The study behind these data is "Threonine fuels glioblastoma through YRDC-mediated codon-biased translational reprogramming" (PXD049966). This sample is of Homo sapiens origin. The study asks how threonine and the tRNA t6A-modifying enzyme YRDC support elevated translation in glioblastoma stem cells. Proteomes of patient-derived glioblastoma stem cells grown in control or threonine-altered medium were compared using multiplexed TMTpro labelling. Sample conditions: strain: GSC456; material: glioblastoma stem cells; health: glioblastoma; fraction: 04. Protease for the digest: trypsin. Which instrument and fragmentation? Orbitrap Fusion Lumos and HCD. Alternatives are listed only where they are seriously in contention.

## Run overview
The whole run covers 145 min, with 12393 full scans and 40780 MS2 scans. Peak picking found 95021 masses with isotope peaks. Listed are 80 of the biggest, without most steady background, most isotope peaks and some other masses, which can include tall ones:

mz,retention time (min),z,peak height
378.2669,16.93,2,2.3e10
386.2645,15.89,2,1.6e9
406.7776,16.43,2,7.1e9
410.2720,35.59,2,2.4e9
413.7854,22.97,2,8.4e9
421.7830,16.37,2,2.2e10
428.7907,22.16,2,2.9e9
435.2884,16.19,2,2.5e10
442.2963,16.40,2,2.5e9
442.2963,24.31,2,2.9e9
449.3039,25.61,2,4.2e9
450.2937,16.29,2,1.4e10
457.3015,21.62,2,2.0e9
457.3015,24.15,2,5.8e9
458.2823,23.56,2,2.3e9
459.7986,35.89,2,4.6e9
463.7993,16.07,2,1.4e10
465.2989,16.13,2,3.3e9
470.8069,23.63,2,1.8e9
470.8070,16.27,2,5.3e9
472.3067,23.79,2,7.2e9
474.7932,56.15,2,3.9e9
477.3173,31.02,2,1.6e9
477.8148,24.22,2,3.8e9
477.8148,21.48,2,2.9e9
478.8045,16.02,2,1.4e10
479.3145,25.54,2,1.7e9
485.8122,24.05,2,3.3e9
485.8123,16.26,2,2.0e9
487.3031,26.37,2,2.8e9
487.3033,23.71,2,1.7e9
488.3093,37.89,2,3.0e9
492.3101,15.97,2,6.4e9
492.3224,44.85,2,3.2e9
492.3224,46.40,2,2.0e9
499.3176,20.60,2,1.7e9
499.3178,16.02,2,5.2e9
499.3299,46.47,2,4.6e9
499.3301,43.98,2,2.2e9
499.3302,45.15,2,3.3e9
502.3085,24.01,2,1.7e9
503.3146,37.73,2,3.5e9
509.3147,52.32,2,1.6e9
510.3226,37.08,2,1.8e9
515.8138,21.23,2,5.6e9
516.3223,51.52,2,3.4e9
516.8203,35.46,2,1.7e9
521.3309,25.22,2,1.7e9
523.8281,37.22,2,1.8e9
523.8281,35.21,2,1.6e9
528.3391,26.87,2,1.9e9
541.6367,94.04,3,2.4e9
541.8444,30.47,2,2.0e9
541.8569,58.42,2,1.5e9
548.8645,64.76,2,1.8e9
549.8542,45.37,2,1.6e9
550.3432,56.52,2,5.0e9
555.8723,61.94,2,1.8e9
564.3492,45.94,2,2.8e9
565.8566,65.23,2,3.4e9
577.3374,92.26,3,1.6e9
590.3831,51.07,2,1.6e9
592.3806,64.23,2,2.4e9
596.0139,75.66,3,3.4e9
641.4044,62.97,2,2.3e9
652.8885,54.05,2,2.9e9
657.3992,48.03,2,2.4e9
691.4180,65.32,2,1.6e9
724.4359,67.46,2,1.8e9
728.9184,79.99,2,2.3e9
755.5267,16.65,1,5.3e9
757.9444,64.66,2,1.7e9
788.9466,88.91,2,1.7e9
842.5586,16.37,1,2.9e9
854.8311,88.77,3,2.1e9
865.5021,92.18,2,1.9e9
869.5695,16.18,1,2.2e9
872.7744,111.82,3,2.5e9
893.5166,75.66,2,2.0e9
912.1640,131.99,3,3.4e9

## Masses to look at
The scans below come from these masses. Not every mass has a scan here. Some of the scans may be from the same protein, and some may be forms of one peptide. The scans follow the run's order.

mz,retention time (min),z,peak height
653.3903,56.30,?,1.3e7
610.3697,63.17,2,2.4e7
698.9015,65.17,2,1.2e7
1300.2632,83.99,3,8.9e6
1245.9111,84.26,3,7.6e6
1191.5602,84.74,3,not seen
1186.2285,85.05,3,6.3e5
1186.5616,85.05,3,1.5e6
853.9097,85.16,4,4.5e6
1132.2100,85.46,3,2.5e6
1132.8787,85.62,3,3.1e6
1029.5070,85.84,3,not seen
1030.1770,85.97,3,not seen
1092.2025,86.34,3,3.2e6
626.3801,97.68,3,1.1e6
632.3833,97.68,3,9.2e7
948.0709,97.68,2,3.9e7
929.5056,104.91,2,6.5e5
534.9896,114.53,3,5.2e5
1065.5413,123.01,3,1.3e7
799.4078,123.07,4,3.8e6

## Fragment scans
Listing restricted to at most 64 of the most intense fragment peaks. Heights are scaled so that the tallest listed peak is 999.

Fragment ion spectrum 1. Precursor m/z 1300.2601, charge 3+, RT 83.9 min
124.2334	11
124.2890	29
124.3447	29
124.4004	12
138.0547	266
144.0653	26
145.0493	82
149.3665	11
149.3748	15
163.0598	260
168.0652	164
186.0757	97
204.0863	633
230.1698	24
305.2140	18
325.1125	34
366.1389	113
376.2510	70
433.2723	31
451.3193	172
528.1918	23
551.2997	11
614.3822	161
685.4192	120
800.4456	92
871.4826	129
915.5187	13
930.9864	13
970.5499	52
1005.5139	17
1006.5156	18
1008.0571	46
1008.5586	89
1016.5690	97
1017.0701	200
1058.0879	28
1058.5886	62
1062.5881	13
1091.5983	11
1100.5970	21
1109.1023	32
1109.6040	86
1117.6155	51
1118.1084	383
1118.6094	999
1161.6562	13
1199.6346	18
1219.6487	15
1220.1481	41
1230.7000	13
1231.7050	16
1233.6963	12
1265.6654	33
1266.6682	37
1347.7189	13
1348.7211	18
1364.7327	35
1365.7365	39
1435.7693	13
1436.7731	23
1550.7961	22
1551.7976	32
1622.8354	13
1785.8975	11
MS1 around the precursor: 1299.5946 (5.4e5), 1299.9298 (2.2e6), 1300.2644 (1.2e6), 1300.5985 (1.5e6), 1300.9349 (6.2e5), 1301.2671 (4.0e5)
Match: [TMTpro]-AGPN[Glycan:HexNAc2Hex9]GTLFVADAYK[TMTpro] picked at isotope +2
Match probability: 90%
From: Adipocyte plasma membrane-associated protein (APMAP, Q9HDC9)
Ions assigned:
124.2334	11 <?>
124.2890	29 <?>
124.3447	29 <?>
124.4004	12 <?>
138.0547	266 <HexNAc fragment>
144.0653	26 <HexNAc fragment>
145.0493	82 <?>
149.3665	11 <?>
149.3748	15 <?>
163.0598	260 <?>
168.0652	164 <HexNAc-2H2O>
186.0757	97 <HexNAc-H2O>
204.0863	633 <HexNAc>
230.1698	24 <?>
305.2140	18 <tag ion>
325.1125	34 <?>
366.1389	113 <HexHexNAc>
376.2510	70 <b1>
433.2723	31 <b2>
451.3193	172 <y1>
528.1918	23 <Hex2HexNAc>
551.2997	11 <?>
614.3822	161 <y2>
685.4192	120 <y3>
800.4456	92 <y4>
871.4826	129 <y5>
915.5187	13 <b7>
930.9864	13 <?>
970.5499	52 <y6>
1005.5139	17 <?>
1006.5156	18 <?>
1008.0571	46 <?>
1008.5586	89 <?>
1016.5690	97 <Y0(2+)>
1017.0701	200 <Y0(2+) iso1>
1058.0879	28 <?>
1058.5886	62 <?>
1062.5881	13 <b8>
1091.5983	11 <?>
1100.5970	21 <y7-NH3>
1109.1023	32 <?>
1109.6040	86 <?>
1117.6155	51 <y7>
1118.1084	383 <Y1(2+)>
1118.6094	999 <Y1(2+) iso1>
1161.6562	13 <b9>
1199.6346	18 <?>
1219.6487	15 <Y2(2+)>
1220.1481	41 <Y2(2+) iso1>
1230.7000	13 <y8>
1231.7050	16 <y8 iso1>
1233.6963	12 <?>
1265.6654	33 <?>
1266.6682	37 <?>
1347.7189	13 <b11>
1348.7211	18 <b11 iso1>
1364.7327	35 <?>
1365.7365	39 <?>
1435.7693	13 <?>
1436.7731	23 <?>
1550.7961	22 <?>
1551.7976	32 <?>
1622.8354	13 <?>
1785.8975	11 <?>

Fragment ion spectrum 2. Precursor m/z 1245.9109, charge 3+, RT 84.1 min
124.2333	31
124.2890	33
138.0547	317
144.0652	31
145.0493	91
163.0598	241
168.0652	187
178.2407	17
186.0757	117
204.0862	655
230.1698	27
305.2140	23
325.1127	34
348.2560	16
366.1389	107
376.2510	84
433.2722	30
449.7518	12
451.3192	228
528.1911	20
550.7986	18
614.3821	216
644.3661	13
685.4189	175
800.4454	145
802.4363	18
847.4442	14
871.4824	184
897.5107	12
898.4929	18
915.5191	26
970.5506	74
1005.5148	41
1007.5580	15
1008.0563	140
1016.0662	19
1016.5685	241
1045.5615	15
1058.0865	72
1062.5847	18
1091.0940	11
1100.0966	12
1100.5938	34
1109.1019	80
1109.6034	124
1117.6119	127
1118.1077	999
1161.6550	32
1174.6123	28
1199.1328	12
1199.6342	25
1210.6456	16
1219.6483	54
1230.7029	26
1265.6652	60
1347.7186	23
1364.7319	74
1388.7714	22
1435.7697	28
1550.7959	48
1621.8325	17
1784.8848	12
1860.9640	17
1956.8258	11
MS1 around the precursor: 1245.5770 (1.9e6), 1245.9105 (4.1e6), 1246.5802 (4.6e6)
Match: [TMTpro]-AGPN[Glycan:HexNAc2Hex8]GTLFVADAYK[TMTpro] picked at isotope +1
Match probability: 90%
From: Adipocyte plasma membrane-associated protein (APMAP, Q9HDC9)
Ions assigned:
124.2333	31 <?>
124.2890	33 <?>
138.0547	317 <HexNAc fragment>
144.0652	31 <HexNAc fragment>
145.0493	91 <?>
163.0598	241 <?>
168.0652	187 <HexNAc-2H2O>
178.2407	17 <?>
186.0757	117 <HexNAc-H2O>
204.0862	655 <HexNAc>
230.1698	27 <?>
305.2140	23 <tag ion>
325.1127	34 <?>
348.2560	16 <a1>
366.1389	107 <HexHexNAc>
376.2510	84 <b1>
433.2722	30 <b2>
449.7518	12 <?>
451.3192	228 <y1>
528.1911	20 <Hex2HexNAc>
550.7986	18 <y7-NH3(2+)>
614.3821	216 <y2>
644.3661	13 <b4>
685.4189	175 <y3>
800.4454	145 <y4>
802.4363	18 <b6>
847.4442	14 <?>
871.4824	184 <y5>
897.5107	12 <b7-H2O>
898.4929	18 <b7-NH3>
915.5191	26 <b7>
970.5506	74 <y6>
1005.5148	41 <?>
1007.5580	15 <?>
1008.0563	140 <?>
1016.0662	19 <?>
1016.5685	241 <Y0(2+)>
1045.5615	15 <b8-NH3>
1058.0865	72 <?>
1062.5847	18 <b8>
1091.0940	11 <?>
1100.0966	12 <?>
1100.5938	34 <y7-NH3>
1109.1019	80 <?>
1109.6034	124 <?>
1117.6119	127 <y7>
1118.1077	999 <Y1(2+)>
1161.6550	32 <b9>
1174.6123	28 <?>
1199.1328	12 <?>
1199.6342	25 <?>
1210.6456	16 <?>
1219.6483	54 <Y2(2+)>
1230.7029	26 <y8>
1265.6652	60 <?>
1347.7186	23 <b11>
1364.7319	74 <?>
1388.7714	22 <y10>
1435.7697	28 <?>
1550.7959	48 <?>
1621.8325	17 <?>
1784.8848	12 <?>
1860.9640	17 <?>
1956.8258	11 <?>

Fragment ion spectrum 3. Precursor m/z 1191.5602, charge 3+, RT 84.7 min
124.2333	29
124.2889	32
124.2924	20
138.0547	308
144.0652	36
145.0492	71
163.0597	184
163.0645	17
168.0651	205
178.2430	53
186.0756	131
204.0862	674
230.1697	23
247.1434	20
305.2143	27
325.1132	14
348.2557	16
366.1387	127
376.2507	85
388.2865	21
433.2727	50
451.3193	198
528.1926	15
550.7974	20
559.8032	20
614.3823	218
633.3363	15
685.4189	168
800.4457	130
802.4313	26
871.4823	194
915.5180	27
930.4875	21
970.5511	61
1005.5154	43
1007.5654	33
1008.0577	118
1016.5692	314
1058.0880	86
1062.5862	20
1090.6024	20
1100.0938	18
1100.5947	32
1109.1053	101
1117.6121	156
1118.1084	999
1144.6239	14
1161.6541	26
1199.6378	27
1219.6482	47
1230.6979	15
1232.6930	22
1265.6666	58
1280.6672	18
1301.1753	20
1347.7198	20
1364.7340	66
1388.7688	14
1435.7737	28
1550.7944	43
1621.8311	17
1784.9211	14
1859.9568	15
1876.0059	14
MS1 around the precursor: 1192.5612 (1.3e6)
Match: [TMTpro]-AGPN[Glycan:HexNAc2Hex7]GTLFVADAYK[TMTpro]
Match probability: 90%
From: Adipocyte plasma membrane-associated protein (APMAP, Q9HDC9)
Ions assigned:
124.2333	29 <?>
124.2889	32 <?>
124.2924	20 <?>
138.0547	308 <HexNAc fragment>
144.0652	36 <HexNAc fragment>
145.0492	71 <?>
163.0597	184 <?>
163.0645	17 <?>
168.0651	205 <HexNAc-2H2O>
178.2430	53 <?>
186.0756	131 <HexNAc-H2O>
204.0862	674 <HexNAc>
230.1697	23 <?>
247.1434	20 <internal FV>
305.2143	27 <tag ion>
325.1132	14 <?>
348.2557	16 <a1>
366.1387	127 <HexHexNAc>
376.2507	85 <b1>
388.2865	21 <?>
433.2727	50 <b2>
451.3193	198 <y1>
528.1926	15 <Hex2HexNAc>
550.7974	20 <y7-NH3(2+)>
559.8032	20 <?>
614.3823	218 <y2>
633.3363	15 <?>
685.4189	168 <y3>
800.4457	130 <y4>
802.4313	26 <b6>
871.4823	194 <y5>
915.5180	27 <b7>
930.4875	21 <?>
970.5511	61 <y6>
1005.5154	43 <?>
1007.5654	33 <?>
1008.0577	118 <?>
1016.5692	314 <Y0(2+)>
1058.0880	86 <?>
1062.5862	20 <b8>
1090.6024	20 <?>
1100.0938	18 <?>
1100.5947	32 <y7-NH3>
1109.1053	101 <?>
1117.6121	156 <y7>
1118.1084	999 <Y1(2+)>
1144.6239	14 <b9-NH3>
1161.6541	26 <b9>
1199.6378	27 <?>
1219.6482	47 <Y2(2+)>
1230.6979	15 <y8>
1232.6930	22 <b10>
1265.6666	58 <?>
1280.6672	18 <?>
1301.1753	20 <?>
1347.7198	20 <b11>
1364.7340	66 <?>
1388.7688	14 <y10>
1435.7737	28 <?>
1550.7944	43 <?>
1621.8311	17 <?>
1784.9211	14 <?>
1859.9568	15 <?>
1876.0059	14 <?>

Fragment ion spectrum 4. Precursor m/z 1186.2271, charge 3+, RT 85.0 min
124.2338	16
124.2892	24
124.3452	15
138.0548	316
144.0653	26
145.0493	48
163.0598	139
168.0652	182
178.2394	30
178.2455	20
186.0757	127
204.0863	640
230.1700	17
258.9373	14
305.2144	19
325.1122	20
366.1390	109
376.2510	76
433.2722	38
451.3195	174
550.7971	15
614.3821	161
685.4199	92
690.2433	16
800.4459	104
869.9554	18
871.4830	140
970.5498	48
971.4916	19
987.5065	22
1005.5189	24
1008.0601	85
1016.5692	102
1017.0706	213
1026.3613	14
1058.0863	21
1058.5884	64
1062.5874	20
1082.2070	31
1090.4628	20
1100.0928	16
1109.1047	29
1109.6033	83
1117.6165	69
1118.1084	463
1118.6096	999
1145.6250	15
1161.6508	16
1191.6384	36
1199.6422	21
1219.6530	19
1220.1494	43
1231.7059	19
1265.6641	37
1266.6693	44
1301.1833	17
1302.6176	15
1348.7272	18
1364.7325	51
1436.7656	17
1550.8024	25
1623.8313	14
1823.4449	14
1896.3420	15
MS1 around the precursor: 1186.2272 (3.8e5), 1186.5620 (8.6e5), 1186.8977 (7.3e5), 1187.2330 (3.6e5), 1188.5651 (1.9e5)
Match: [TMTpro]-AGPNGTLFVADAYK[TMTpro] plus an N-glycan near 1525 Da; its composition is open
Match probability: 90%
From: Adipocyte plasma membrane-associated protein (APMAP, Q9HDC9)
Ions assigned:
124.2338	16 <?>
124.2892	24 <?>
124.3452	15 <?>
138.0548	316 <HexNAc fragment>
144.0653	26 <HexNAc fragment>
145.0493	48 <?>
163.0598	139 <?>
168.0652	182 <HexNAc-2H2O>
178.2394	30 <?>
178.2455	20 <?>
186.0757	127 <HexNAc-H2O>
204.0863	640 <HexNAc>
230.1700	17 <?>
258.9373	14 <?>
305.2144	19 <tag ion>
325.1122	20 <?>
366.1390	109 <HexHexNAc>
376.2510	76 <b1>
433.2722	38 <b2>
451.3195	174 <y1>
550.7971	15 <y7-NH3(2+)>
614.3821	161 <y2>
685.4199	92 <y3>
690.2433	16 <?>
800.4459	104 <y4>
869.9554	18 <?>
871.4830	140 <y5>
970.5498	48 <y6>
971.4916	19 <?>
987.5065	22 <?>
1005.5189	24 <?>
1008.0601	85 <?>
1016.5692	102 <Y0(2+)>
1017.0706	213 <Y0(2+) iso1>
1026.3613	14 <?>
1058.0863	21 <?>
1058.5884	64 <?>
1062.5874	20 <b8>
1082.2070	31 <?>
1090.4628	20 <?>
1100.0928	16 <?>
1109.1047	29 <?>
1109.6033	83 <?>
1117.6165	69 <y7>
1118.1084	463 <Y1(2+)>
1118.6096	999 <Y1(2+) iso1>
1145.6250	15 <?>
1161.6508	16 <b9>
1191.6384	36 <?>
1199.6422	21 <?>
1219.6530	19 <Y2(2+)>
1220.1494	43 <Y2(2+) iso1>
1231.7059	19 <?>
1265.6641	37 <?>
1266.6693	44 <?>
1301.1833	17 <?>
1302.6176	15 <?>
1348.7272	18 <?>
1364.7325	51 <?>
1436.7656	17 <?>
1550.8024	25 <?>
1623.8313	14 <?>
1823.4449	14 <?>
1896.3420	15 <?>

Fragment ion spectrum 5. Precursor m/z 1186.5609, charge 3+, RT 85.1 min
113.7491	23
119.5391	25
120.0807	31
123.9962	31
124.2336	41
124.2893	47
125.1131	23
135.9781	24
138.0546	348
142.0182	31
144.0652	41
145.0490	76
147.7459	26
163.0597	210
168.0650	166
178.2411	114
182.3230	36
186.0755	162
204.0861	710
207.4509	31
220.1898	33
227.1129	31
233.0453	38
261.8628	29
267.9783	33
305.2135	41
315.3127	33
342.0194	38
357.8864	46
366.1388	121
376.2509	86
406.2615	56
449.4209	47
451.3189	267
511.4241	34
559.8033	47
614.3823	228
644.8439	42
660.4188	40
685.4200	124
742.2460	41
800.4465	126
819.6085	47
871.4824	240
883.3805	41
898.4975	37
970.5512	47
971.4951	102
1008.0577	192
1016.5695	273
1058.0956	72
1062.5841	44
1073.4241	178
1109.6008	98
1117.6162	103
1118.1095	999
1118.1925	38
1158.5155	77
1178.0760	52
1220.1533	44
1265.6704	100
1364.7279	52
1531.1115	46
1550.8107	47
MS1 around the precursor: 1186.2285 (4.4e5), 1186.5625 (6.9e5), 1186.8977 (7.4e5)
Match: [TMTpro]-AGPNGTLFVADAYK[TMTpro] plus an N-glycan near 1525 Da; its composition is open, taking the precursor as the M+1 isotope peak
Match probability: 90%
From: Adipocyte plasma membrane-associated protein (APMAP, Q9HDC9)
Ions assigned:
113.7491	23 <?>
119.5391	25 <?>
120.0807	31 <imm(F)>
123.9962	31 <?>
124.2336	41 <?>
124.2893	47 <?>
125.1131	23 <?>
135.9781	24 <?>
138.0546	348 <HexNAc fragment>
142.0182	31 <?>
144.0652	41 <HexNAc fragment>
145.0490	76 <?>
147.7459	26 <?>
163.0597	210 <?>
168.0650	166 <HexNAc-2H2O>
178.2411	114 <?>
182.3230	36 <?>
186.0755	162 <HexNAc-H2O>
204.0861	710 <HexNAc>
207.4509	31 <?>
220.1898	33 <?>
227.1129	31 <?>
233.0453	38 <?>
261.8628	29 <?>
267.9783	33 <?>
305.2135	41 <tag ion>
315.3127	33 <?>
342.0194	38 <?>
357.8864	46 <?>
366.1388	121 <HexHexNAc>
376.2509	86 <b1>
406.2615	56 <?>
449.4209	47 <?>
451.3189	267 <y1>
511.4241	34 <?>
559.8033	47 <?>
614.3823	228 <y2>
644.8439	42 <?>
660.4188	40 <?>
685.4200	124 <y3>
742.2460	41 <?>
800.4465	126 <y4>
819.6085	47 <?>
871.4824	240 <y5>
883.3805	41 <?>
898.4975	37 <b7-NH3>
970.5512	47 <y6>
971.4951	102 <?>
1008.0577	192 <?>
1016.5695	273 <Y0(2+)>
1058.0956	72 <?>
1062.5841	44 <b8>
1073.4241	178 <?>
1109.6008	98 <?>
1117.6162	103 <y7>
1118.1095	999 <Y1(2+)>
1118.1925	38 <?>
1158.5155	77 <?>
1178.0760	52 <?>
1220.1533	44 <?>
1265.6704	100 <?>
1364.7279	52 <?>
1531.1115	46 <?>
1550.8107	47 <?>

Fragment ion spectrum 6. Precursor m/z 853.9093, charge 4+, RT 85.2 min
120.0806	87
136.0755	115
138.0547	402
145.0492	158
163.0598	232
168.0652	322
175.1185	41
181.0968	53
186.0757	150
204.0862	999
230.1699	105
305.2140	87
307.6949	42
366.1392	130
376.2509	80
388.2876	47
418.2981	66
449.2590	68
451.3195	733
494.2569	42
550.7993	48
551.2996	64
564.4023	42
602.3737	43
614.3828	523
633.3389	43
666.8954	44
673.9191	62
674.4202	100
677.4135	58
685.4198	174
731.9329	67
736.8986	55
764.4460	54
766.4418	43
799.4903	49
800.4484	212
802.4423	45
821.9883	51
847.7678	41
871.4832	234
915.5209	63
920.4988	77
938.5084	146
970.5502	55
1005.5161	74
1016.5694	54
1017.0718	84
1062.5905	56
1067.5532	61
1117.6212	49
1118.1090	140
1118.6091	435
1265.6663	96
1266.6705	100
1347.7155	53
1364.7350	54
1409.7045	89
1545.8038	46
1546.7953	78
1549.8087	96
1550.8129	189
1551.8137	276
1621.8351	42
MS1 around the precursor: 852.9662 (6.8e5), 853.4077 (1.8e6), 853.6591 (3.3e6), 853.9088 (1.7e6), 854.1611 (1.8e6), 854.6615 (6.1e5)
Match: [TMTpro]-AGPN[Glycan:HexNAc2Hex6]GTLFVADAYK[TMTpro] picked at isotope +2
Match probability: 90%
From: Adipocyte plasma membrane-associated protein (APMAP, Q9HDC9)
Ions assigned:
120.0806	87 <imm(F)>
136.0755	115 <imm(Y)>
138.0547	402 <HexNAc fragment>
145.0492	158 <?>
163.0598	232 <?>
168.0652	322 <HexNAc-2H2O>
175.1185	41 <?>
181.0968	53 <?>
186.0757	150 <HexNAc-H2O>
204.0862	999 <HexNAc>
230.1699	105 <?>
305.2140	87 <tag ion>
307.6949	42 <y2(2+)>
366.1392	130 <HexHexNAc>
376.2509	80 <b1>
388.2876	47 <?>
418.2981	66 <?>
449.2590	68 <?>
451.3195	733 <y1>
494.2569	42 <?>
550.7993	48 <y7-NH3(2+)>
551.2996	64 <y7-NH3(2+) iso1>
564.4023	42 <?>
602.3737	43 <?>
614.3828	523 <y2>
633.3389	43 <?>
666.8954	44 <?>
673.9191	62 <?>
674.4202	100 <?>
677.4135	58 <?>
685.4198	174 <y3>
731.9329	67 <?>
736.8986	55 <?>
764.4460	54 <?>
766.4418	43 <?>
799.4903	49 <?>
800.4484	212 <y4>
802.4423	45 <b6>
821.9883	51 <?>
847.7678	41 <?>
871.4832	234 <y5>
915.5209	63 <b7>
920.4988	77 <?>
938.5084	146 <?>
970.5502	55 <y6>
1005.5161	74 <?>
1016.5694	54 <Y0(2+)>
1017.0718	84 <Y0(2+) iso1>
1062.5905	56 <b8>
1067.5532	61 <?>
1117.6212	49 <y7>
1118.1090	140 <Y1(2+)>
1118.6091	435 <Y1(2+) iso1>
1265.6663	96 <?>
1266.6705	100 <?>
1347.7155	53 <b11>
1364.7350	54 <?>
1409.7045	89 <?>
1545.8038	46 <?>
1546.7953	78 <?>
1549.8087	96 <?>
1550.8129	189 <?>
1551.8137	276 <?>
1621.8351	42 <?>

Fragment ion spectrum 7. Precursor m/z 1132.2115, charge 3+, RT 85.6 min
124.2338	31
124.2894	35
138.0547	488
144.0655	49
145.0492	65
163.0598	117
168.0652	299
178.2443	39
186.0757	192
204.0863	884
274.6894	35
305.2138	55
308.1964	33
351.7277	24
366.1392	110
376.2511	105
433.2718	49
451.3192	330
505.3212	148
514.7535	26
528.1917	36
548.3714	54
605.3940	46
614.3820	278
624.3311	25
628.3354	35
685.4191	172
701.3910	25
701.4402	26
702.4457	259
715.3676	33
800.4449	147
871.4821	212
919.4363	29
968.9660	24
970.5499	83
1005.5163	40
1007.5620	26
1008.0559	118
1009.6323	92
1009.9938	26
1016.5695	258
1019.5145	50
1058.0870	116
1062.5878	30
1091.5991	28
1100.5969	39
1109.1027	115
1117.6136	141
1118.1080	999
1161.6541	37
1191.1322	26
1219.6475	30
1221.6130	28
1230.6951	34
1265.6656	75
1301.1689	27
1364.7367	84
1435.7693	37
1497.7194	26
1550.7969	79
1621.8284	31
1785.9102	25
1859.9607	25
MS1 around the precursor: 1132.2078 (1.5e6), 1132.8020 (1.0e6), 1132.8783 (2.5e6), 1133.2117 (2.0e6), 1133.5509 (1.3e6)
Match: [TMTpro]-AGPN[Glycan:HexNAc2Hex5Fuc1]GTLFVADAYK[TMTpro]
Match probability: 90%
From: Adipocyte plasma membrane-associated protein (APMAP, Q9HDC9)
Ions assigned:
124.2338	31 <?>
124.2894	35 <?>
138.0547	488 <HexNAc fragment>
144.0655	49 <HexNAc fragment>
145.0492	65 <?>
163.0598	117 <?>
168.0652	299 <HexNAc-2H2O>
178.2443	39 <?>
186.0757	192 <HexNAc-H2O>
204.0863	884 <HexNAc>
274.6894	35 <?>
305.2138	55 <tag ion>
308.1964	33 <?>
351.7277	24 <?>
366.1392	110 <HexHexNAc>
376.2511	105 <b1>
433.2718	49 <b2>
451.3192	330 <y1>
505.3212	148 <?>
514.7535	26 <?>
528.1917	36 <Hex2HexNAc>
548.3714	54 <?>
605.3940	46 <?>
614.3820	278 <y2>
624.3311	25 <?>
628.3354	35 <?>
685.4191	172 <y3>
701.3910	25 <b5>
701.4402	26 <?>
702.4457	259 <?>
715.3676	33 <?>
800.4449	147 <y4>
871.4821	212 <y5>
919.4363	29 <?>
968.9660	24 <?>
970.5499	83 <y6>
1005.5163	40 <?>
1007.5620	26 <?>
1008.0559	118 <?>
1009.6323	92 <?>
1009.9938	26 <?>
1016.5695	258 <Y0(2+)>
1019.5145	50 <?>
1058.0870	116 <?>
1062.5878	30 <b8>
1091.5991	28 <?>
1100.5969	39 <y7-NH3>
1109.1027	115 <?>
1117.6136	141 <y7>
1118.1080	999 <Y1(2+)>
1161.6541	37 <b9>
1191.1322	26 <Y1+Fuc(2+)>
1219.6475	30 <Y2(2+)>
1221.6130	28 <?>
1230.6951	34 <y8>
1265.6656	75 <?>
1301.1689	27 <?>
1364.7367	84 <?>
1435.7693	37 <?>
1497.7194	26 <?>
1550.7969	79 <?>
1621.8284	31 <?>
1785.9102	25 <?>
1859.9607	25 <?>

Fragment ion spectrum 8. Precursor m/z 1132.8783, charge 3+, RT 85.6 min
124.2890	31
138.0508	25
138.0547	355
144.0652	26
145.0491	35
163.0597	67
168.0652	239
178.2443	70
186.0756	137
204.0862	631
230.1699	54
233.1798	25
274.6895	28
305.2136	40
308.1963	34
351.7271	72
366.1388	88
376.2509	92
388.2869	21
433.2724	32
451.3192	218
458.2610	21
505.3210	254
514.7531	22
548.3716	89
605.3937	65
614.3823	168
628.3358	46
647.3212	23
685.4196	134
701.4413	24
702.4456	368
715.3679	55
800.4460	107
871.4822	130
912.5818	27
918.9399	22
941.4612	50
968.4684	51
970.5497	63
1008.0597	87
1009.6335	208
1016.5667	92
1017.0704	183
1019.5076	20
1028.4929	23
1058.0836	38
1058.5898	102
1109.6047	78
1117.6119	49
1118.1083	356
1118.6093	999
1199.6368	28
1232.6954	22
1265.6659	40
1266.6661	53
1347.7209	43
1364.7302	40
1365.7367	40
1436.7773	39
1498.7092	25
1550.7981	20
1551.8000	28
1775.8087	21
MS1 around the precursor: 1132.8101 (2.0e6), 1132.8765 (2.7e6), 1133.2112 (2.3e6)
Match: [TMTpro]-AGPNGTLFVADAYK[TMTpro] with an N-glycan of about 1362 Da, composition not settled, taking the precursor as the M+2 isotope peak
Match probability: 90%
From: Adipocyte plasma membrane-associated protein (APMAP, Q9HDC9)
Ions assigned:
124.2890	31 <?>
138.0508	25 <?>
138.0547	355 <HexNAc fragment>
144.0652	26 <HexNAc fragment>
145.0491	35 <?>
163.0597	67 <?>
168.0652	239 <HexNAc-2H2O>
178.2443	70 <?>
186.0756	137 <HexNAc-H2O>
204.0862	631 <HexNAc>
230.1699	54 <?>
233.1798	25 <?>
274.6895	28 <?>
305.2136	40 <tag ion>
308.1963	34 <?>
351.7271	72 <?>
366.1388	88 <HexHexNAc>
376.2509	92 <b1>
388.2869	21 <?>
433.2724	32 <b2>
451.3192	218 <y1>
458.2610	21 <?>
505.3210	254 <?>
514.7531	22 <?>
548.3716	89 <?>
605.3937	65 <?>
614.3823	168 <y2>
628.3358	46 <?>
647.3212	23 <?>
685.4196	134 <y3>
701.4413	24 <?>
702.4456	368 <?>
715.3679	55 <?>
800.4460	107 <y4>
871.4822	130 <y5>
912.5818	27 <?>
918.9399	22 <?>
941.4612	50 <?>
968.4684	51 <?>
970.5497	63 <y6>
1008.0597	87 <?>
1009.6335	208 <?>
1016.5667	92 <Y0(2+)>
1017.0704	183 <Y0(2+) iso1>
1019.5076	20 <?>
1028.4929	23 <?>
1058.0836	38 <?>
1058.5898	102 <?>
1109.6047	78 <?>
1117.6119	49 <y7>
1118.1083	356 <Y1(2+)>
1118.6093	999 <?>
1199.6368	28 <?>
1232.6954	22 <b10>
1265.6659	40 <?>
1266.6661	53 <?>
1347.7209	43 <b11>
1364.7302	40 <?>
1365.7367	40 <?>
1436.7773	39 <?>
1498.7092	25 <?>
1550.7981	20 <?>
1551.8000	28 <?>
1775.8087	21 <?>

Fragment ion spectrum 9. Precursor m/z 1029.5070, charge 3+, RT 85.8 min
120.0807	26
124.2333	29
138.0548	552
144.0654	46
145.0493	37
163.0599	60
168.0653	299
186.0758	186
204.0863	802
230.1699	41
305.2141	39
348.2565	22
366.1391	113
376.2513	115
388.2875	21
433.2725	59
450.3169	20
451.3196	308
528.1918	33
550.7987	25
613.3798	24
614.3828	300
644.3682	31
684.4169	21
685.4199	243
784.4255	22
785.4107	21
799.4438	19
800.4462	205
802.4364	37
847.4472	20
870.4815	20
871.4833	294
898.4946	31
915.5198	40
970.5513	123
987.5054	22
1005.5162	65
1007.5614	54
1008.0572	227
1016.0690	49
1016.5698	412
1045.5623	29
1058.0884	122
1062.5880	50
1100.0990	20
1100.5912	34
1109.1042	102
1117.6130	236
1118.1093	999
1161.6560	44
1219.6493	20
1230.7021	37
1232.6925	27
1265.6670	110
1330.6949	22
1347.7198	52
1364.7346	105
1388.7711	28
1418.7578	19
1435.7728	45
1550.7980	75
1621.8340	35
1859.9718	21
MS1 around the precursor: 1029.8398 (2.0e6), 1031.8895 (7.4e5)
Match: [TMTpro]-AGPN[Glycan:HexNAc2Hex4]GTLFVADAYK[TMTpro]
Match probability: 90%
From: Adipocyte plasma membrane-associated protein (APMAP, Q9HDC9)
Ions assigned:
120.0807	26 <imm(F)>
124.2333	29 <?>
138.0548	552 <HexNAc fragment>
144.0654	46 <HexNAc fragment>
145.0493	37 <?>
163.0599	60 <?>
168.0653	299 <HexNAc-2H2O>
186.0758	186 <HexNAc-H2O>
204.0863	802 <HexNAc>
230.1699	41 <?>
305.2141	39 <tag ion>
348.2565	22 <a1>
366.1391	113 <HexHexNAc>
376.2513	115 <b1>
388.2875	21 <?>
433.2725	59 <b2>
450.3169	20 <?>
451.3196	308 <y1>
528.1918	33 <Hex2HexNAc>
550.7987	25 <y7-NH3(2+)>
613.3798	24 <?>
614.3828	300 <y2>
644.3682	31 <b4>
684.4169	21 <?>
685.4199	243 <y3>
784.4255	22 <b6-H2O>
785.4107	21 <b6-NH3>
799.4438	19 <?>
800.4462	205 <y4>
802.4364	37 <b6>
847.4472	20 <?>
870.4815	20 <?>
871.4833	294 <y5>
898.4946	31 <b7-NH3>
915.5198	40 <b7>
970.5513	123 <y6>
987.5054	22 <?>
1005.5162	65 <?>
1007.5614	54 <?>
1008.0572	227 <?>
1016.0690	49 <?>
1016.5698	412 <Y0(2+)>
1045.5623	29 <b8-NH3>
1058.0884	122 <?>
1062.5880	50 <b8>
1100.0990	20 <?>
1100.5912	34 <y7-NH3>
1109.1042	102 <?>
1117.6130	236 <y7>
1118.1093	999 <Y1(2+)>
1161.6560	44 <b9>
1219.6493	20 <Y2(2+)>
1230.7021	37 <y8>
1232.6925	27 <b10>
1265.6670	110 <?>
1330.6949	22 <b11-NH3>
1347.7198	52 <b11>
1364.7346	105 <?>
1388.7711	28 <y10>
1418.7578	19 <b12>
1435.7728	45 <?>
1550.7980	75 <?>
1621.8340	35 <?>
1859.9718	21 <?>

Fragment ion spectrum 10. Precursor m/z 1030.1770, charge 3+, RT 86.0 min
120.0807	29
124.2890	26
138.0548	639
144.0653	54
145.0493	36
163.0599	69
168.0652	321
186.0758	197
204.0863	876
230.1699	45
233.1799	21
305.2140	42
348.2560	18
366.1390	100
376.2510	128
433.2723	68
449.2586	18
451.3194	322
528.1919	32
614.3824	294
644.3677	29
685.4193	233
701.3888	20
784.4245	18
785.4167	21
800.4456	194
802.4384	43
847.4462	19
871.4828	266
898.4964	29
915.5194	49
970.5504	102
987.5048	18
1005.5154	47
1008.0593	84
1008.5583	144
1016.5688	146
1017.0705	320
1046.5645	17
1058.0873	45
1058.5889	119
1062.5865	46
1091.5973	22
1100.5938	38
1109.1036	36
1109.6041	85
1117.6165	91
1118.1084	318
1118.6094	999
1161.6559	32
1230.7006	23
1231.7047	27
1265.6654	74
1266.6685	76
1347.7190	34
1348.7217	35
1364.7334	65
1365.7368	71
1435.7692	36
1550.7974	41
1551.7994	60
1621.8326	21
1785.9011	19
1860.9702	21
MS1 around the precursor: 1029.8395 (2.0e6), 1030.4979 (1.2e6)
Match: [TMTpro]-AGPN[Glycan:HexNAc2Hex4]GTLFVADAYK[TMTpro] picked at isotope +2
Match probability: 90%
From: Adipocyte plasma membrane-associated protein (APMAP, Q9HDC9)
Ions assigned:
120.0807	29 <imm(F)>
124.2890	26 <?>
138.0548	639 <HexNAc fragment>
144.0653	54 <HexNAc fragment>
145.0493	36 <?>
163.0599	69 <?>
168.0652	321 <HexNAc-2H2O>
186.0758	197 <HexNAc-H2O>
204.0863	876 <HexNAc>
230.1699	45 <?>
233.1799	21 <?>
305.2140	42 <tag ion>
348.2560	18 <a1>
366.1390	100 <HexHexNAc>
376.2510	128 <b1>
433.2723	68 <b2>
449.2586	18 <?>
451.3194	322 <y1>
528.1919	32 <Hex2HexNAc>
614.3824	294 <y2>
644.3677	29 <b4>
685.4193	233 <y3>
701.3888	20 <b5>
784.4245	18 <b6-H2O>
785.4167	21 <b6-NH3>
800.4456	194 <y4>
802.4384	43 <b6>
847.4462	19 <?>
871.4828	266 <y5>
898.4964	29 <b7-NH3>
915.5194	49 <b7>
970.5504	102 <y6>
987.5048	18 <?>
1005.5154	47 <?>
1008.0593	84 <?>
1008.5583	144 <?>
1016.5688	146 <Y0(2+)>
1017.0705	320 <Y0(2+) iso1>
1046.5645	17 <?>
1058.0873	45 <?>
1058.5889	119 <?>
1062.5865	46 <b8>
1091.5973	22 <?>
1100.5938	38 <y7-NH3>
1109.1036	36 <?>
1109.6041	85 <?>
1117.6165	91 <y7>
1118.1084	318 <Y1(2+)>
1118.6094	999 <Y1(2+) iso1>
1161.6559	32 <b9>
1230.7006	23 <y8>
1231.7047	27 <y8 iso1>
1265.6654	74 <?>
1266.6685	76 <?>
1347.7190	34 <b11>
1348.7217	35 <b11 iso1>
1364.7334	65 <?>
1365.7368	71 <?>
1435.7692	36 <?>
1550.7974	41 <?>
1551.7994	60 <?>
1621.8326	21 <?>
1785.9011	19 <?>
1860.9702	21 <?>

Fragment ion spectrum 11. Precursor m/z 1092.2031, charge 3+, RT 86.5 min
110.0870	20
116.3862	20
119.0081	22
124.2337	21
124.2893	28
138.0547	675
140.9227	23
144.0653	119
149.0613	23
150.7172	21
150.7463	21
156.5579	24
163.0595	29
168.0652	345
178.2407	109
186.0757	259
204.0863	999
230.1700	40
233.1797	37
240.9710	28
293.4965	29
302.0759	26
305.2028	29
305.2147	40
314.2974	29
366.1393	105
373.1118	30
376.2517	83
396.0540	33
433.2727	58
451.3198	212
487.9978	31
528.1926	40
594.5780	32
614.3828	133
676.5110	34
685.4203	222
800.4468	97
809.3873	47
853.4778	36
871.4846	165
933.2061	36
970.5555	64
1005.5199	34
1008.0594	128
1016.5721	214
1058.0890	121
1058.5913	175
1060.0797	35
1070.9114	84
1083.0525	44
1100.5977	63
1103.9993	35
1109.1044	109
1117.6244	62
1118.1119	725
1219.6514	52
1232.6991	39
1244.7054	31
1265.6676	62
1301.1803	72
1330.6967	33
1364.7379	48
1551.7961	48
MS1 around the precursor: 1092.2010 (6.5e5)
Match: [TMTpro]-AGPNGTLFVADAYK[TMTpro] with an N-glycan of about 1241 Da, composition not settled, taking the precursor as the M+1 isotope peak
Match probability: 90%
From: Adipocyte plasma membrane-associated protein (APMAP, Q9HDC9)
Ions assigned:
110.0870	20 <?>
116.3862	20 <?>
119.0081	22 <?>
124.2337	21 <?>
124.2893	28 <?>
138.0547	675 <HexNAc fragment>
140.9227	23 <?>
144.0653	119 <HexNAc fragment>
149.0613	23 <?>
150.7172	21 <?>
150.7463	21 <?>
156.5579	24 <?>
163.0595	29 <?>
168.0652	345 <HexNAc-2H2O>
178.2407	109 <?>
186.0757	259 <HexNAc-H2O>
204.0863	999 <HexNAc>
230.1700	40 <?>
233.1797	37 <?>
240.9710	28 <?>
293.4965	29 <?>
302.0759	26 <?>
305.2028	29 <?>
305.2147	40 <tag ion>
314.2974	29 <?>
366.1393	105 <HexHexNAc>
373.1118	30 <?>
376.2517	83 <b1>
396.0540	33 <?>
433.2727	58 <b2>
451.3198	212 <y1>
487.9978	31 <?>
528.1926	40 <Hex2HexNAc>
594.5780	32 <?>
614.3828	133 <y2>
676.5110	34 <?>
685.4203	222 <y3>
800.4468	97 <y4>
809.3873	47 <?>
853.4778	36 <y5-H2O>
871.4846	165 <y5>
933.2061	36 <?>
970.5555	64 <y6>
1005.5199	34 <?>
1008.0594	128 <?>
1016.5721	214 <Y0(2+)>
1058.0890	121 <?>
1058.5913	175 <?>
1060.0797	35 <?>
1070.9114	84 <?>
1083.0525	44 <?>
1100.5977	63 <y7-NH3>
1103.9993	35 <?>
1109.1044	109 <?>
1117.6244	62 <y7>
1118.1119	725 <Y1(2+)>
1219.6514	52 <Y2(2+)>
1232.6991	39 <b10>
1244.7054	31 <?>
1265.6676	62 <?>
1301.1803	72 <?>
1330.6967	33 <b11-NH3>
1364.7379	48 <?>
1551.7961	48 <?>

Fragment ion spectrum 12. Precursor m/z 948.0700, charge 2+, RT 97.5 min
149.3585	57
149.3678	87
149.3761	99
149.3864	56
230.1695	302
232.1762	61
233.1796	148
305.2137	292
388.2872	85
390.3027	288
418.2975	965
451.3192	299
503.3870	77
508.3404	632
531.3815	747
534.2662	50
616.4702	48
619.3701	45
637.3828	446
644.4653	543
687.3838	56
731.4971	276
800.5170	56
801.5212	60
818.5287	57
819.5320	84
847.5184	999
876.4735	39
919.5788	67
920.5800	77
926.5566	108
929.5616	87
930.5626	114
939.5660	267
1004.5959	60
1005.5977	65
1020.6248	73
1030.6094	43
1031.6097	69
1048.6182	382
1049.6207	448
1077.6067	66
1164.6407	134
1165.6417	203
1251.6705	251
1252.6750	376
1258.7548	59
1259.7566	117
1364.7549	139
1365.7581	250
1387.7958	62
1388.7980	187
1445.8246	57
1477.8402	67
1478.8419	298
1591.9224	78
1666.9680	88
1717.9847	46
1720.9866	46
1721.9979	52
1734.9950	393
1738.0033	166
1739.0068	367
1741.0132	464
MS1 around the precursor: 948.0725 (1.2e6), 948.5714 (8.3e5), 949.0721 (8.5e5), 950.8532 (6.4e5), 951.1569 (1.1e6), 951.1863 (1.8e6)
Match: [TMTpro]-LLLSSETPIEGK[TMTpro]
Match probability: 99%
From: Adipocyte plasma membrane-associated protein (APMAP, Q9HDC9)
Ions assigned:
149.3585	57 <?>
149.3678	87 <?>
149.3761	99 <?>
149.3864	56 <?>
230.1695	302 <?>
232.1762	61 <?>
233.1796	148 <?>
305.2137	292 <tag ion>
388.2872	85 <?>
390.3027	288 <a1>
418.2975	965 <b1>
451.3192	299 <y1>
503.3870	77 <a2>
508.3404	632 <y2>
531.3815	747 <b2>
534.2662	50 <?>
616.4702	48 <a3>
619.3701	45 <y3-H2O>
637.3828	446 <y3>
644.4653	543 <b3>
687.3838	56 <?>
731.4971	276 <b4>
800.5170	56 <b5-H2O>
801.5212	60 <?>
818.5287	57 <b5>
819.5320	84 <?>
847.5184	999 <y5>
876.4735	39 <?>
919.5788	67 <?>
920.5800	77 <?>
926.5566	108 <?>
929.5616	87 <b6-H2O>
930.5626	114 <y6-H2O>
939.5660	267 <?>
1004.5959	60 <?>
1005.5977	65 <?>
1020.6248	73 <a7>
1030.6094	43 <b7-H2O>
1031.6097	69 <?>
1048.6182	382 <b7>
1049.6207	448 <b7 iso1>
1077.6067	66 <y7>
1164.6407	134 <y8>
1165.6417	203 <?>
1251.6705	251 <y9>
1252.6750	376 <y9 iso1>
1258.7548	59 <b9>
1259.7566	117 <?>
1364.7549	139 <y10>
1365.7581	250 <?>
1387.7958	62 <b10>
1388.7980	187 <?>
1445.8246	57 <?>
1477.8402	67 <y11>
1478.8419	298 <?>
1591.9224	78 <?>
1666.9680	88 <?>
1717.9847	46 <?>
1720.9866	46 <?>
1721.9979	52 <?>
1734.9950	393 <?>
1738.0033	166 <?>
1739.0068	367 <?>
1741.0132	464 <?>

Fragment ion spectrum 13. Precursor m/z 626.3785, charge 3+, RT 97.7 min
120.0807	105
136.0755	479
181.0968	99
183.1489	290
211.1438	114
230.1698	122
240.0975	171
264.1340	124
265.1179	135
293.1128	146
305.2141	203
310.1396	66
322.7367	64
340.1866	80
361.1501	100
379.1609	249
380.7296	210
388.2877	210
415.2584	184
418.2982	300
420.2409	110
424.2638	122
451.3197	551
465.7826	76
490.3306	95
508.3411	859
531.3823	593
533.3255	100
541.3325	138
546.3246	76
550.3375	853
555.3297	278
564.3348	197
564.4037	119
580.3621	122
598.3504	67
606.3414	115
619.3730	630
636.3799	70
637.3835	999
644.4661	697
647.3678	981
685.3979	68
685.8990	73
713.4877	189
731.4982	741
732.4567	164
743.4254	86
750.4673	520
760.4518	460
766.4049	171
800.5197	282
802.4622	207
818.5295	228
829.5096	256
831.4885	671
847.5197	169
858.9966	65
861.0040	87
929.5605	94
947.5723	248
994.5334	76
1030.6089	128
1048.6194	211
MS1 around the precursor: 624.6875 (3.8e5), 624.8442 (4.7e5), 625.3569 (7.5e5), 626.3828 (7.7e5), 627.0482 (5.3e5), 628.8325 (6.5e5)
Relative to scan 12, the neutral mass is about 18.01 Da lighter. Recurring here: that scan's b2, b3, b4, b5, y1, y2, y3 and y5. Shifted by that mass: scan 12's b7 to 1030.61.
Match: [TMTpro]-LLLSSET[Dehydrated]PIEGK[TMTpro]
Match probability: 70%
Lower-ranked matches: [TMTpro]-LLLSSETPIE[Dehydrated]GK[TMTpro], 5%; none of these, 25%
From: Adipocyte plasma membrane-associated protein (APMAP, Q9HDC9), if the peptide is right
Ions assigned for the first candidate:
120.0807	105 <?>
136.0755	479 <?>
181.0968	99 <internal T[Dehydrated]P>
183.1489	290 <internal PI-CO>
211.1438	114 <internal PI>
230.1698	122 <?>
240.0975	171 <?>
264.1340	124 <?>
265.1179	135 <?>
293.1128	146 <?>
305.2141	203 <tag ion>
310.1396	66 <internal ET[Dehydrated]P>
322.7367	64 <?>
340.1866	80 <internal PIE>
361.1501	100 <?>
379.1609	249 <?>
380.7296	210 <?>
388.2877	210 <?>
415.2584	184 <y5-H2O(2+)>
418.2982	300 <b1>
420.2409	110 <?>
424.2638	122 <y5(2+)>
451.3197	551 <y1>
465.7826	76 <y6(2+)>
490.3306	95 <y2-H2O>
508.3411	859 <y2>
531.3823	593 <b2>
533.3255	100 <?>
541.3325	138 <?>
546.3246	76 <?>
550.3375	853 <?>
555.3297	278 <?>
564.3348	197 <?>
564.4037	119 <?>
580.3621	122 <?>
598.3504	67 <?>
606.3414	115 <?>
619.3730	630 <y3-H2O>
636.3799	70 <?>
637.3835	999 <y3>
644.4661	697 <b3>
647.3678	981 <?>
685.3979	68 <?>
685.8990	73 <?>
713.4877	189 <b4-H2O>
731.4982	741 <b4>
732.4567	164 <y4-H2O>
743.4254	86 <?>
750.4673	520 <y4>
760.4518	460 <?>
766.4049	171 <?>
800.5197	282 <b5-H2O>
802.4622	207 <?>
818.5295	228 <b5>
829.5096	256 <y5-H2O>
831.4885	671 <?>
847.5197	169 <y5>
858.9966	65 <?>
861.0040	87 <?>
929.5605	94 <b6-H2O>
947.5723	248 <b6>
994.5334	76 <?>
1030.6089	128 <b7>
1048.6194	211 <?>

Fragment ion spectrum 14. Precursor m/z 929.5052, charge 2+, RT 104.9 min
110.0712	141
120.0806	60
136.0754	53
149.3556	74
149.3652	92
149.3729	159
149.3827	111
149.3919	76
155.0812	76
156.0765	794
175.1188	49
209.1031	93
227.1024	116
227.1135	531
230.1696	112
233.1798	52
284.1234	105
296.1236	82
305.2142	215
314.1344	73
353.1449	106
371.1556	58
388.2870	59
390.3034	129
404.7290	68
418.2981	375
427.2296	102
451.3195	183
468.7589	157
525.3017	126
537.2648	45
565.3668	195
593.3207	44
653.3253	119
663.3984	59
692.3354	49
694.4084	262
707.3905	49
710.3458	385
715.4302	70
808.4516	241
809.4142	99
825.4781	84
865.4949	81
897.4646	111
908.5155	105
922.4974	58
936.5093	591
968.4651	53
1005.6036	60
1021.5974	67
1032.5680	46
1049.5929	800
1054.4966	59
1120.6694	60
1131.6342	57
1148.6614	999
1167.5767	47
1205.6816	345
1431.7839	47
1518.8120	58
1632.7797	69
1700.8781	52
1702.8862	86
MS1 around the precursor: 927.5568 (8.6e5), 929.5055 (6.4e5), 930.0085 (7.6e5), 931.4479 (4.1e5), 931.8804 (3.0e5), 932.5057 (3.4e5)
Match: [TMTpro]-LFENQLVGPESIAH
Match probability: 99%
From: Adipocyte plasma membrane-associated protein (APMAP, Q9HDC9)
Ions assigned:
110.0712	141 <imm(H)>
120.0806	60 <imm(F)>
136.0754	53 <?>
149.3556	74 <?>
149.3652	92 <?>
149.3729	159 <?>
149.3827	111 <?>
149.3919	76 <?>
155.0812	76 <internal GP>
156.0765	794 <y1>
175.1188	49 <?>
209.1031	93 <y2-H2O>
227.1024	116 <internal PE>
227.1135	531 <y2>
230.1696	112 <?>
233.1798	52 <?>
284.1234	105 <internal GPE>
296.1236	82 <internal PES-H2O>
305.2142	215 <tag ion>
314.1344	73 <internal PES>
353.1449	106 <?>
371.1556	58 <internal GPES>
388.2870	59 <?>
390.3034	129 <a1>
404.7290	68 <?>
418.2981	375 <b1>
427.2296	102 <y4>
451.3195	183 <?>
468.7589	157 <?>
525.3017	126 <?>
537.2648	45 <?>
565.3668	195 <b2>
593.3207	44 <?>
653.3253	119 <y6>
663.3984	59 <?>
692.3354	49 <y7-H2O>
694.4084	262 <b3>
707.3905	49 <?>
710.3458	385 <y7>
715.4302	70 <?>
808.4516	241 <b4>
809.4142	99 <y8>
825.4781	84 <?>
865.4949	81 <?>
897.4646	111 <?>
908.5155	105 <a5>
922.4974	58 <y9>
936.5093	591 <b5>
968.4651	53 <?>
1005.6036	60 <?>
1021.5974	67 <a6>
1032.5680	46 <b6-NH3>
1049.5929	800 <b6>
1054.4966	59 <?>
1120.6694	60 <a7>
1131.6342	57 <b7-NH3>
1148.6614	999 <b7>
1167.5767	47 <?>
1205.6816	345 <b8>
1431.7839	47 <b10>
1518.8120	58 <b11>
1632.7797	69 <?>
1700.8781	52 <?>
1702.8862	86 <?>

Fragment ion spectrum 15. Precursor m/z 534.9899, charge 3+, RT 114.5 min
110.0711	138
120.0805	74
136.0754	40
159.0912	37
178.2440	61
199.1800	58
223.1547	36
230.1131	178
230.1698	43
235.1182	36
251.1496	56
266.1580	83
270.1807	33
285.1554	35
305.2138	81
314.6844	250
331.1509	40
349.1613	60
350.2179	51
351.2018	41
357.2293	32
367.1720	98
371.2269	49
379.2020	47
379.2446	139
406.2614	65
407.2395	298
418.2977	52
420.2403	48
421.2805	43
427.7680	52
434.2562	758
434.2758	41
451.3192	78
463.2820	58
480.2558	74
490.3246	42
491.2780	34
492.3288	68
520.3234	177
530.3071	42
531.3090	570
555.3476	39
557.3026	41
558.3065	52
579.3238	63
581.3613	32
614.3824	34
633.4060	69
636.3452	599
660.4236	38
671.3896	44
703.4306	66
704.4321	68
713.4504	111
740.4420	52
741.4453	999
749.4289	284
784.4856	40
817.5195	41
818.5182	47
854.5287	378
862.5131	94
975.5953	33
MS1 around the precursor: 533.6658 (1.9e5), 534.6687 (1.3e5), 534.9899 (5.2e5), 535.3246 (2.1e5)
Match: [TMTpro]-EPPLLLGVLHPN
Match probability: 99%
From: Adipocyte plasma membrane-associated protein (APMAP, Q9HDC9)
Ions assigned:
110.0711	138 <imm(H)>
120.0805	74 <?>
136.0754	40 <?>
159.0912	37 <?>
178.2440	61 <?>
199.1800	58 <?>
223.1547	36 <internal LH-CO>
230.1131	178 <y2>
230.1698	43 <?>
235.1182	36 <internal HP>
251.1496	56 <internal LH>
266.1580	83 <?>
270.1807	33 <internal LGV>
285.1554	35 <?>
305.2138	81 <tag ion>
314.6844	250 <?>
331.1509	40 <?>
349.1613	60 <y3-H2O>
350.2179	51 <internal VLH>
351.2018	41 <?>
357.2293	32 <?>
367.1720	98 <y3>
371.2269	49 <?>
379.2020	47 <?>
379.2446	139 <?>
406.2614	65 <a1>
407.2395	298 <internal GVLH>
418.2977	52 <?>
420.2403	48 <?>
421.2805	43 <internal PPLL>
427.7680	52 <?>
434.2562	758 <b1>
434.2758	41 <?>
451.3192	78 <?>
463.2820	58 <?>
480.2558	74 <y4>
490.3246	42 <?>
491.2780	34 <?>
492.3288	68 <?>
520.3234	177 <?>
530.3071	42 <?>
531.3090	570 <b2>
555.3476	39 <?>
557.3026	41 <?>
558.3065	52 <?>
579.3238	63 <y5>
581.3613	32 <?>
614.3824	34 <?>
633.4060	69 <?>
636.3452	599 <y6>
660.4236	38 <?>
671.3896	44 <?>
703.4306	66 <?>
704.4321	68 <?>
713.4504	111 <a4>
740.4420	52 <?>
741.4453	999 <b4>
749.4289	284 <y7>
784.4856	40 <?>
817.5195	41 <?>
818.5182	47 <?>
854.5287	378 <b5>
862.5131	94 <y8>
975.5953	33 <y9>

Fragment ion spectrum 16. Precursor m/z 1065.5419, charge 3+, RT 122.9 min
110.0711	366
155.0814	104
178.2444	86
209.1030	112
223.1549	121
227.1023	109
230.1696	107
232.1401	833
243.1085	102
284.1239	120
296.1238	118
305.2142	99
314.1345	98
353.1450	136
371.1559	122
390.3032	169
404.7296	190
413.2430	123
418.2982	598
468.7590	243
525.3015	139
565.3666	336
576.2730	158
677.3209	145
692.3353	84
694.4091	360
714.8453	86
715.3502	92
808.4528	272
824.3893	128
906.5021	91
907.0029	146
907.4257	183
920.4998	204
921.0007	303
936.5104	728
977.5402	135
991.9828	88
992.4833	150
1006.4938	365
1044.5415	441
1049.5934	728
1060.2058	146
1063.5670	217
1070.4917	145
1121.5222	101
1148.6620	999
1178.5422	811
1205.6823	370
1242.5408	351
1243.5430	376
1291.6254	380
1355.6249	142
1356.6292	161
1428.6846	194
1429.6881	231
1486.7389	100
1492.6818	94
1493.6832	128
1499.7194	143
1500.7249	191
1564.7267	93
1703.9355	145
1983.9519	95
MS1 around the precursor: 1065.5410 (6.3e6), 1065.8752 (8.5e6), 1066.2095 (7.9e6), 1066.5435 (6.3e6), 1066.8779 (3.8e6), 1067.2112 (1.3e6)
Relative to scan 14, the neutral mass is about 1336.61 Da heavier. The peaks in common include that scan's b1, b2, b3, b4, b5, b6, b7 and b8. Shifted by that mass: that scan's y1 to 1492.68 (y14 here).
Match: [TMTpro]-LFENQLVGPESIAHIGDVM[Oxidation]FTGTADGR
Match probability: 99%
From: Adipocyte plasma membrane-associated protein (APMAP, Q9HDC9)
Ions assigned:
110.0711	366 <imm(H)>
155.0814	104 <internal GP>
178.2444	86 <?>
209.1030	112 <internal AH>
223.1549	121 <?>
227.1023	109 <internal PE>
230.1696	107 <?>
232.1401	833 <y2>
243.1085	102 <internal NQ>
284.1239	120 <internal GPE>
296.1238	118 <internal PES-H2O>
305.2142	99 <tag ion>
314.1345	98 <internal PES>
353.1450	136 <?>
371.1559	122 <internal GPES>
390.3032	169 <a1>
404.7296	190 <?>
413.2430	123 <?>
418.2982	598 <b1>
468.7590	243 <?>
525.3015	139 <?>
565.3666	336 <b2>
576.2730	158 <y6>
677.3209	145 <y7>
692.3353	84 <?>
694.4091	360 <b3>
714.8453	86 <?>
715.3502	92 <?>
808.4528	272 <b4>
824.3893	128 <y8>
906.5021	91 <?>
907.0029	146 <?>
907.4257	183 <y9-CH4SO>
920.4998	204 <b14(2+)>
921.0007	303 <b14(2+) iso1>
936.5104	728 <b5>
977.5402	135 <?>
991.9828	88 <?>
992.4833	150 <?>
1006.4938	365 <y10-CH4SO>
1044.5415	441 <?>
1049.5934	728 <b6>
1060.2058	146 <?>
1063.5670	217 <?>
1070.4917	145 <y10>
1121.5222	101 <y11-CH4SO>
1148.6620	999 <b7>
1178.5422	811 <y12-CH4SO>
1205.6823	370 <b8>
1242.5408	351 <y12>
1243.5430	376 <y12 iso1>
1291.6254	380 <y13-CH4SO>
1355.6249	142 <y13>
1356.6292	161 <y13 iso1>
1428.6846	194 <y14-CH4SO>
1429.6881	231 <y14-CH4SO iso1>
1486.7389	100 <?>
1492.6818	94 <y14>
1493.6832	128 <y14 iso1>
1499.7194	143 <y15-CH4SO>
1500.7249	191 <y15-CH4SO iso1>
1564.7267	93 <?>
1703.9355	145 <?>
1983.9519	95 <?>

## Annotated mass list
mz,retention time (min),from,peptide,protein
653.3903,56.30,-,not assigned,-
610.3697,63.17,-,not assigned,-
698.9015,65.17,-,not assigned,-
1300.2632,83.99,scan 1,[TMTpro]-AGPN[Glycan:HexNAc2Hex9]GTLFVADAYK[TMTpro] picked at isotope +2,APMAP
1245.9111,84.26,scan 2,[TMTpro]-AGPN[Glycan:HexNAc2Hex8]GTLFVADAYK[TMTpro] picked at isotope +1,APMAP
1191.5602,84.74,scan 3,[TMTpro]-AGPN[Glycan:HexNAc2Hex7]GTLFVADAYK[TMTpro],APMAP
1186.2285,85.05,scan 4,[TMTpro]-AGPNGTLFVADAYK[TMTpro] plus an N-glycan near 1525 Da; its composition is open,APMAP
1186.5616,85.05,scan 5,"[TMTpro]-AGPNGTLFVADAYK[TMTpro] plus an N-glycan near 1525 Da; its composition is open, taking the precursor as the M+1 isotope peak",APMAP
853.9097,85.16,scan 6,[TMTpro]-AGPN[Glycan:HexNAc2Hex6]GTLFVADAYK[TMTpro] picked at isotope +2,APMAP
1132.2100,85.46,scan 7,[TMTpro]-AGPN[Glycan:HexNAc2Hex5Fuc1]GTLFVADAYK[TMTpro],APMAP
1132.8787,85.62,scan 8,"[TMTpro]-AGPNGTLFVADAYK[TMTpro] with an N-glycan of about 1362 Da, composition not settled, taking the precursor as the M+2 isotope peak",APMAP
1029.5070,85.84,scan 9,[TMTpro]-AGPN[Glycan:HexNAc2Hex4]GTLFVADAYK[TMTpro],APMAP
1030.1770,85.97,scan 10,[TMTpro]-AGPN[Glycan:HexNAc2Hex4]GTLFVADAYK[TMTpro] picked at isotope +2,APMAP
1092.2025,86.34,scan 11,"[TMTpro]-AGPNGTLFVADAYK[TMTpro] plus an N-glycan near 1241 Da; its composition is open, taking the precursor as the M+1 isotope peak",APMAP
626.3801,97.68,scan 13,[TMTpro]-LLLSSET[Dehydrated]PIEGK[TMTpro] (uncertain),"APMAP, if the peptide is right"
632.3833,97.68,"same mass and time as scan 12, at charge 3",[TMTpro]-LLLSSETPIEGK[TMTpro],APMAP
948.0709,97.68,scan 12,[TMTpro]-LLLSSETPIEGK[TMTpro],APMAP
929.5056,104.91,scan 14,[TMTpro]-LFENQLVGPESIAH,APMAP
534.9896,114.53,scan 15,[TMTpro]-EPPLLLGVLHPN,APMAP
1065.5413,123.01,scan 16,[TMTpro]-LFENQLVGPESIAHIGDVM[Oxidation]FTGTADGR,APMAP
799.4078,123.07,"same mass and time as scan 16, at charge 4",[TMTpro]-LFENQLVGPESIAHIGDVM[Oxidation]FTGTADGR,APMAP

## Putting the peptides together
- Scans 1, 2, 3, 4, 5, 6, 7, 8, 9, 10, 11, 12, 14, 15 and 16: 5 peptides of Adipocyte plasma membrane-associated protein (APMAP, Q9HDC9). These scans cover residues 74-85, 94-120, 157-170 and 184-195 of its 416 residues. Scan 13 may belong here too.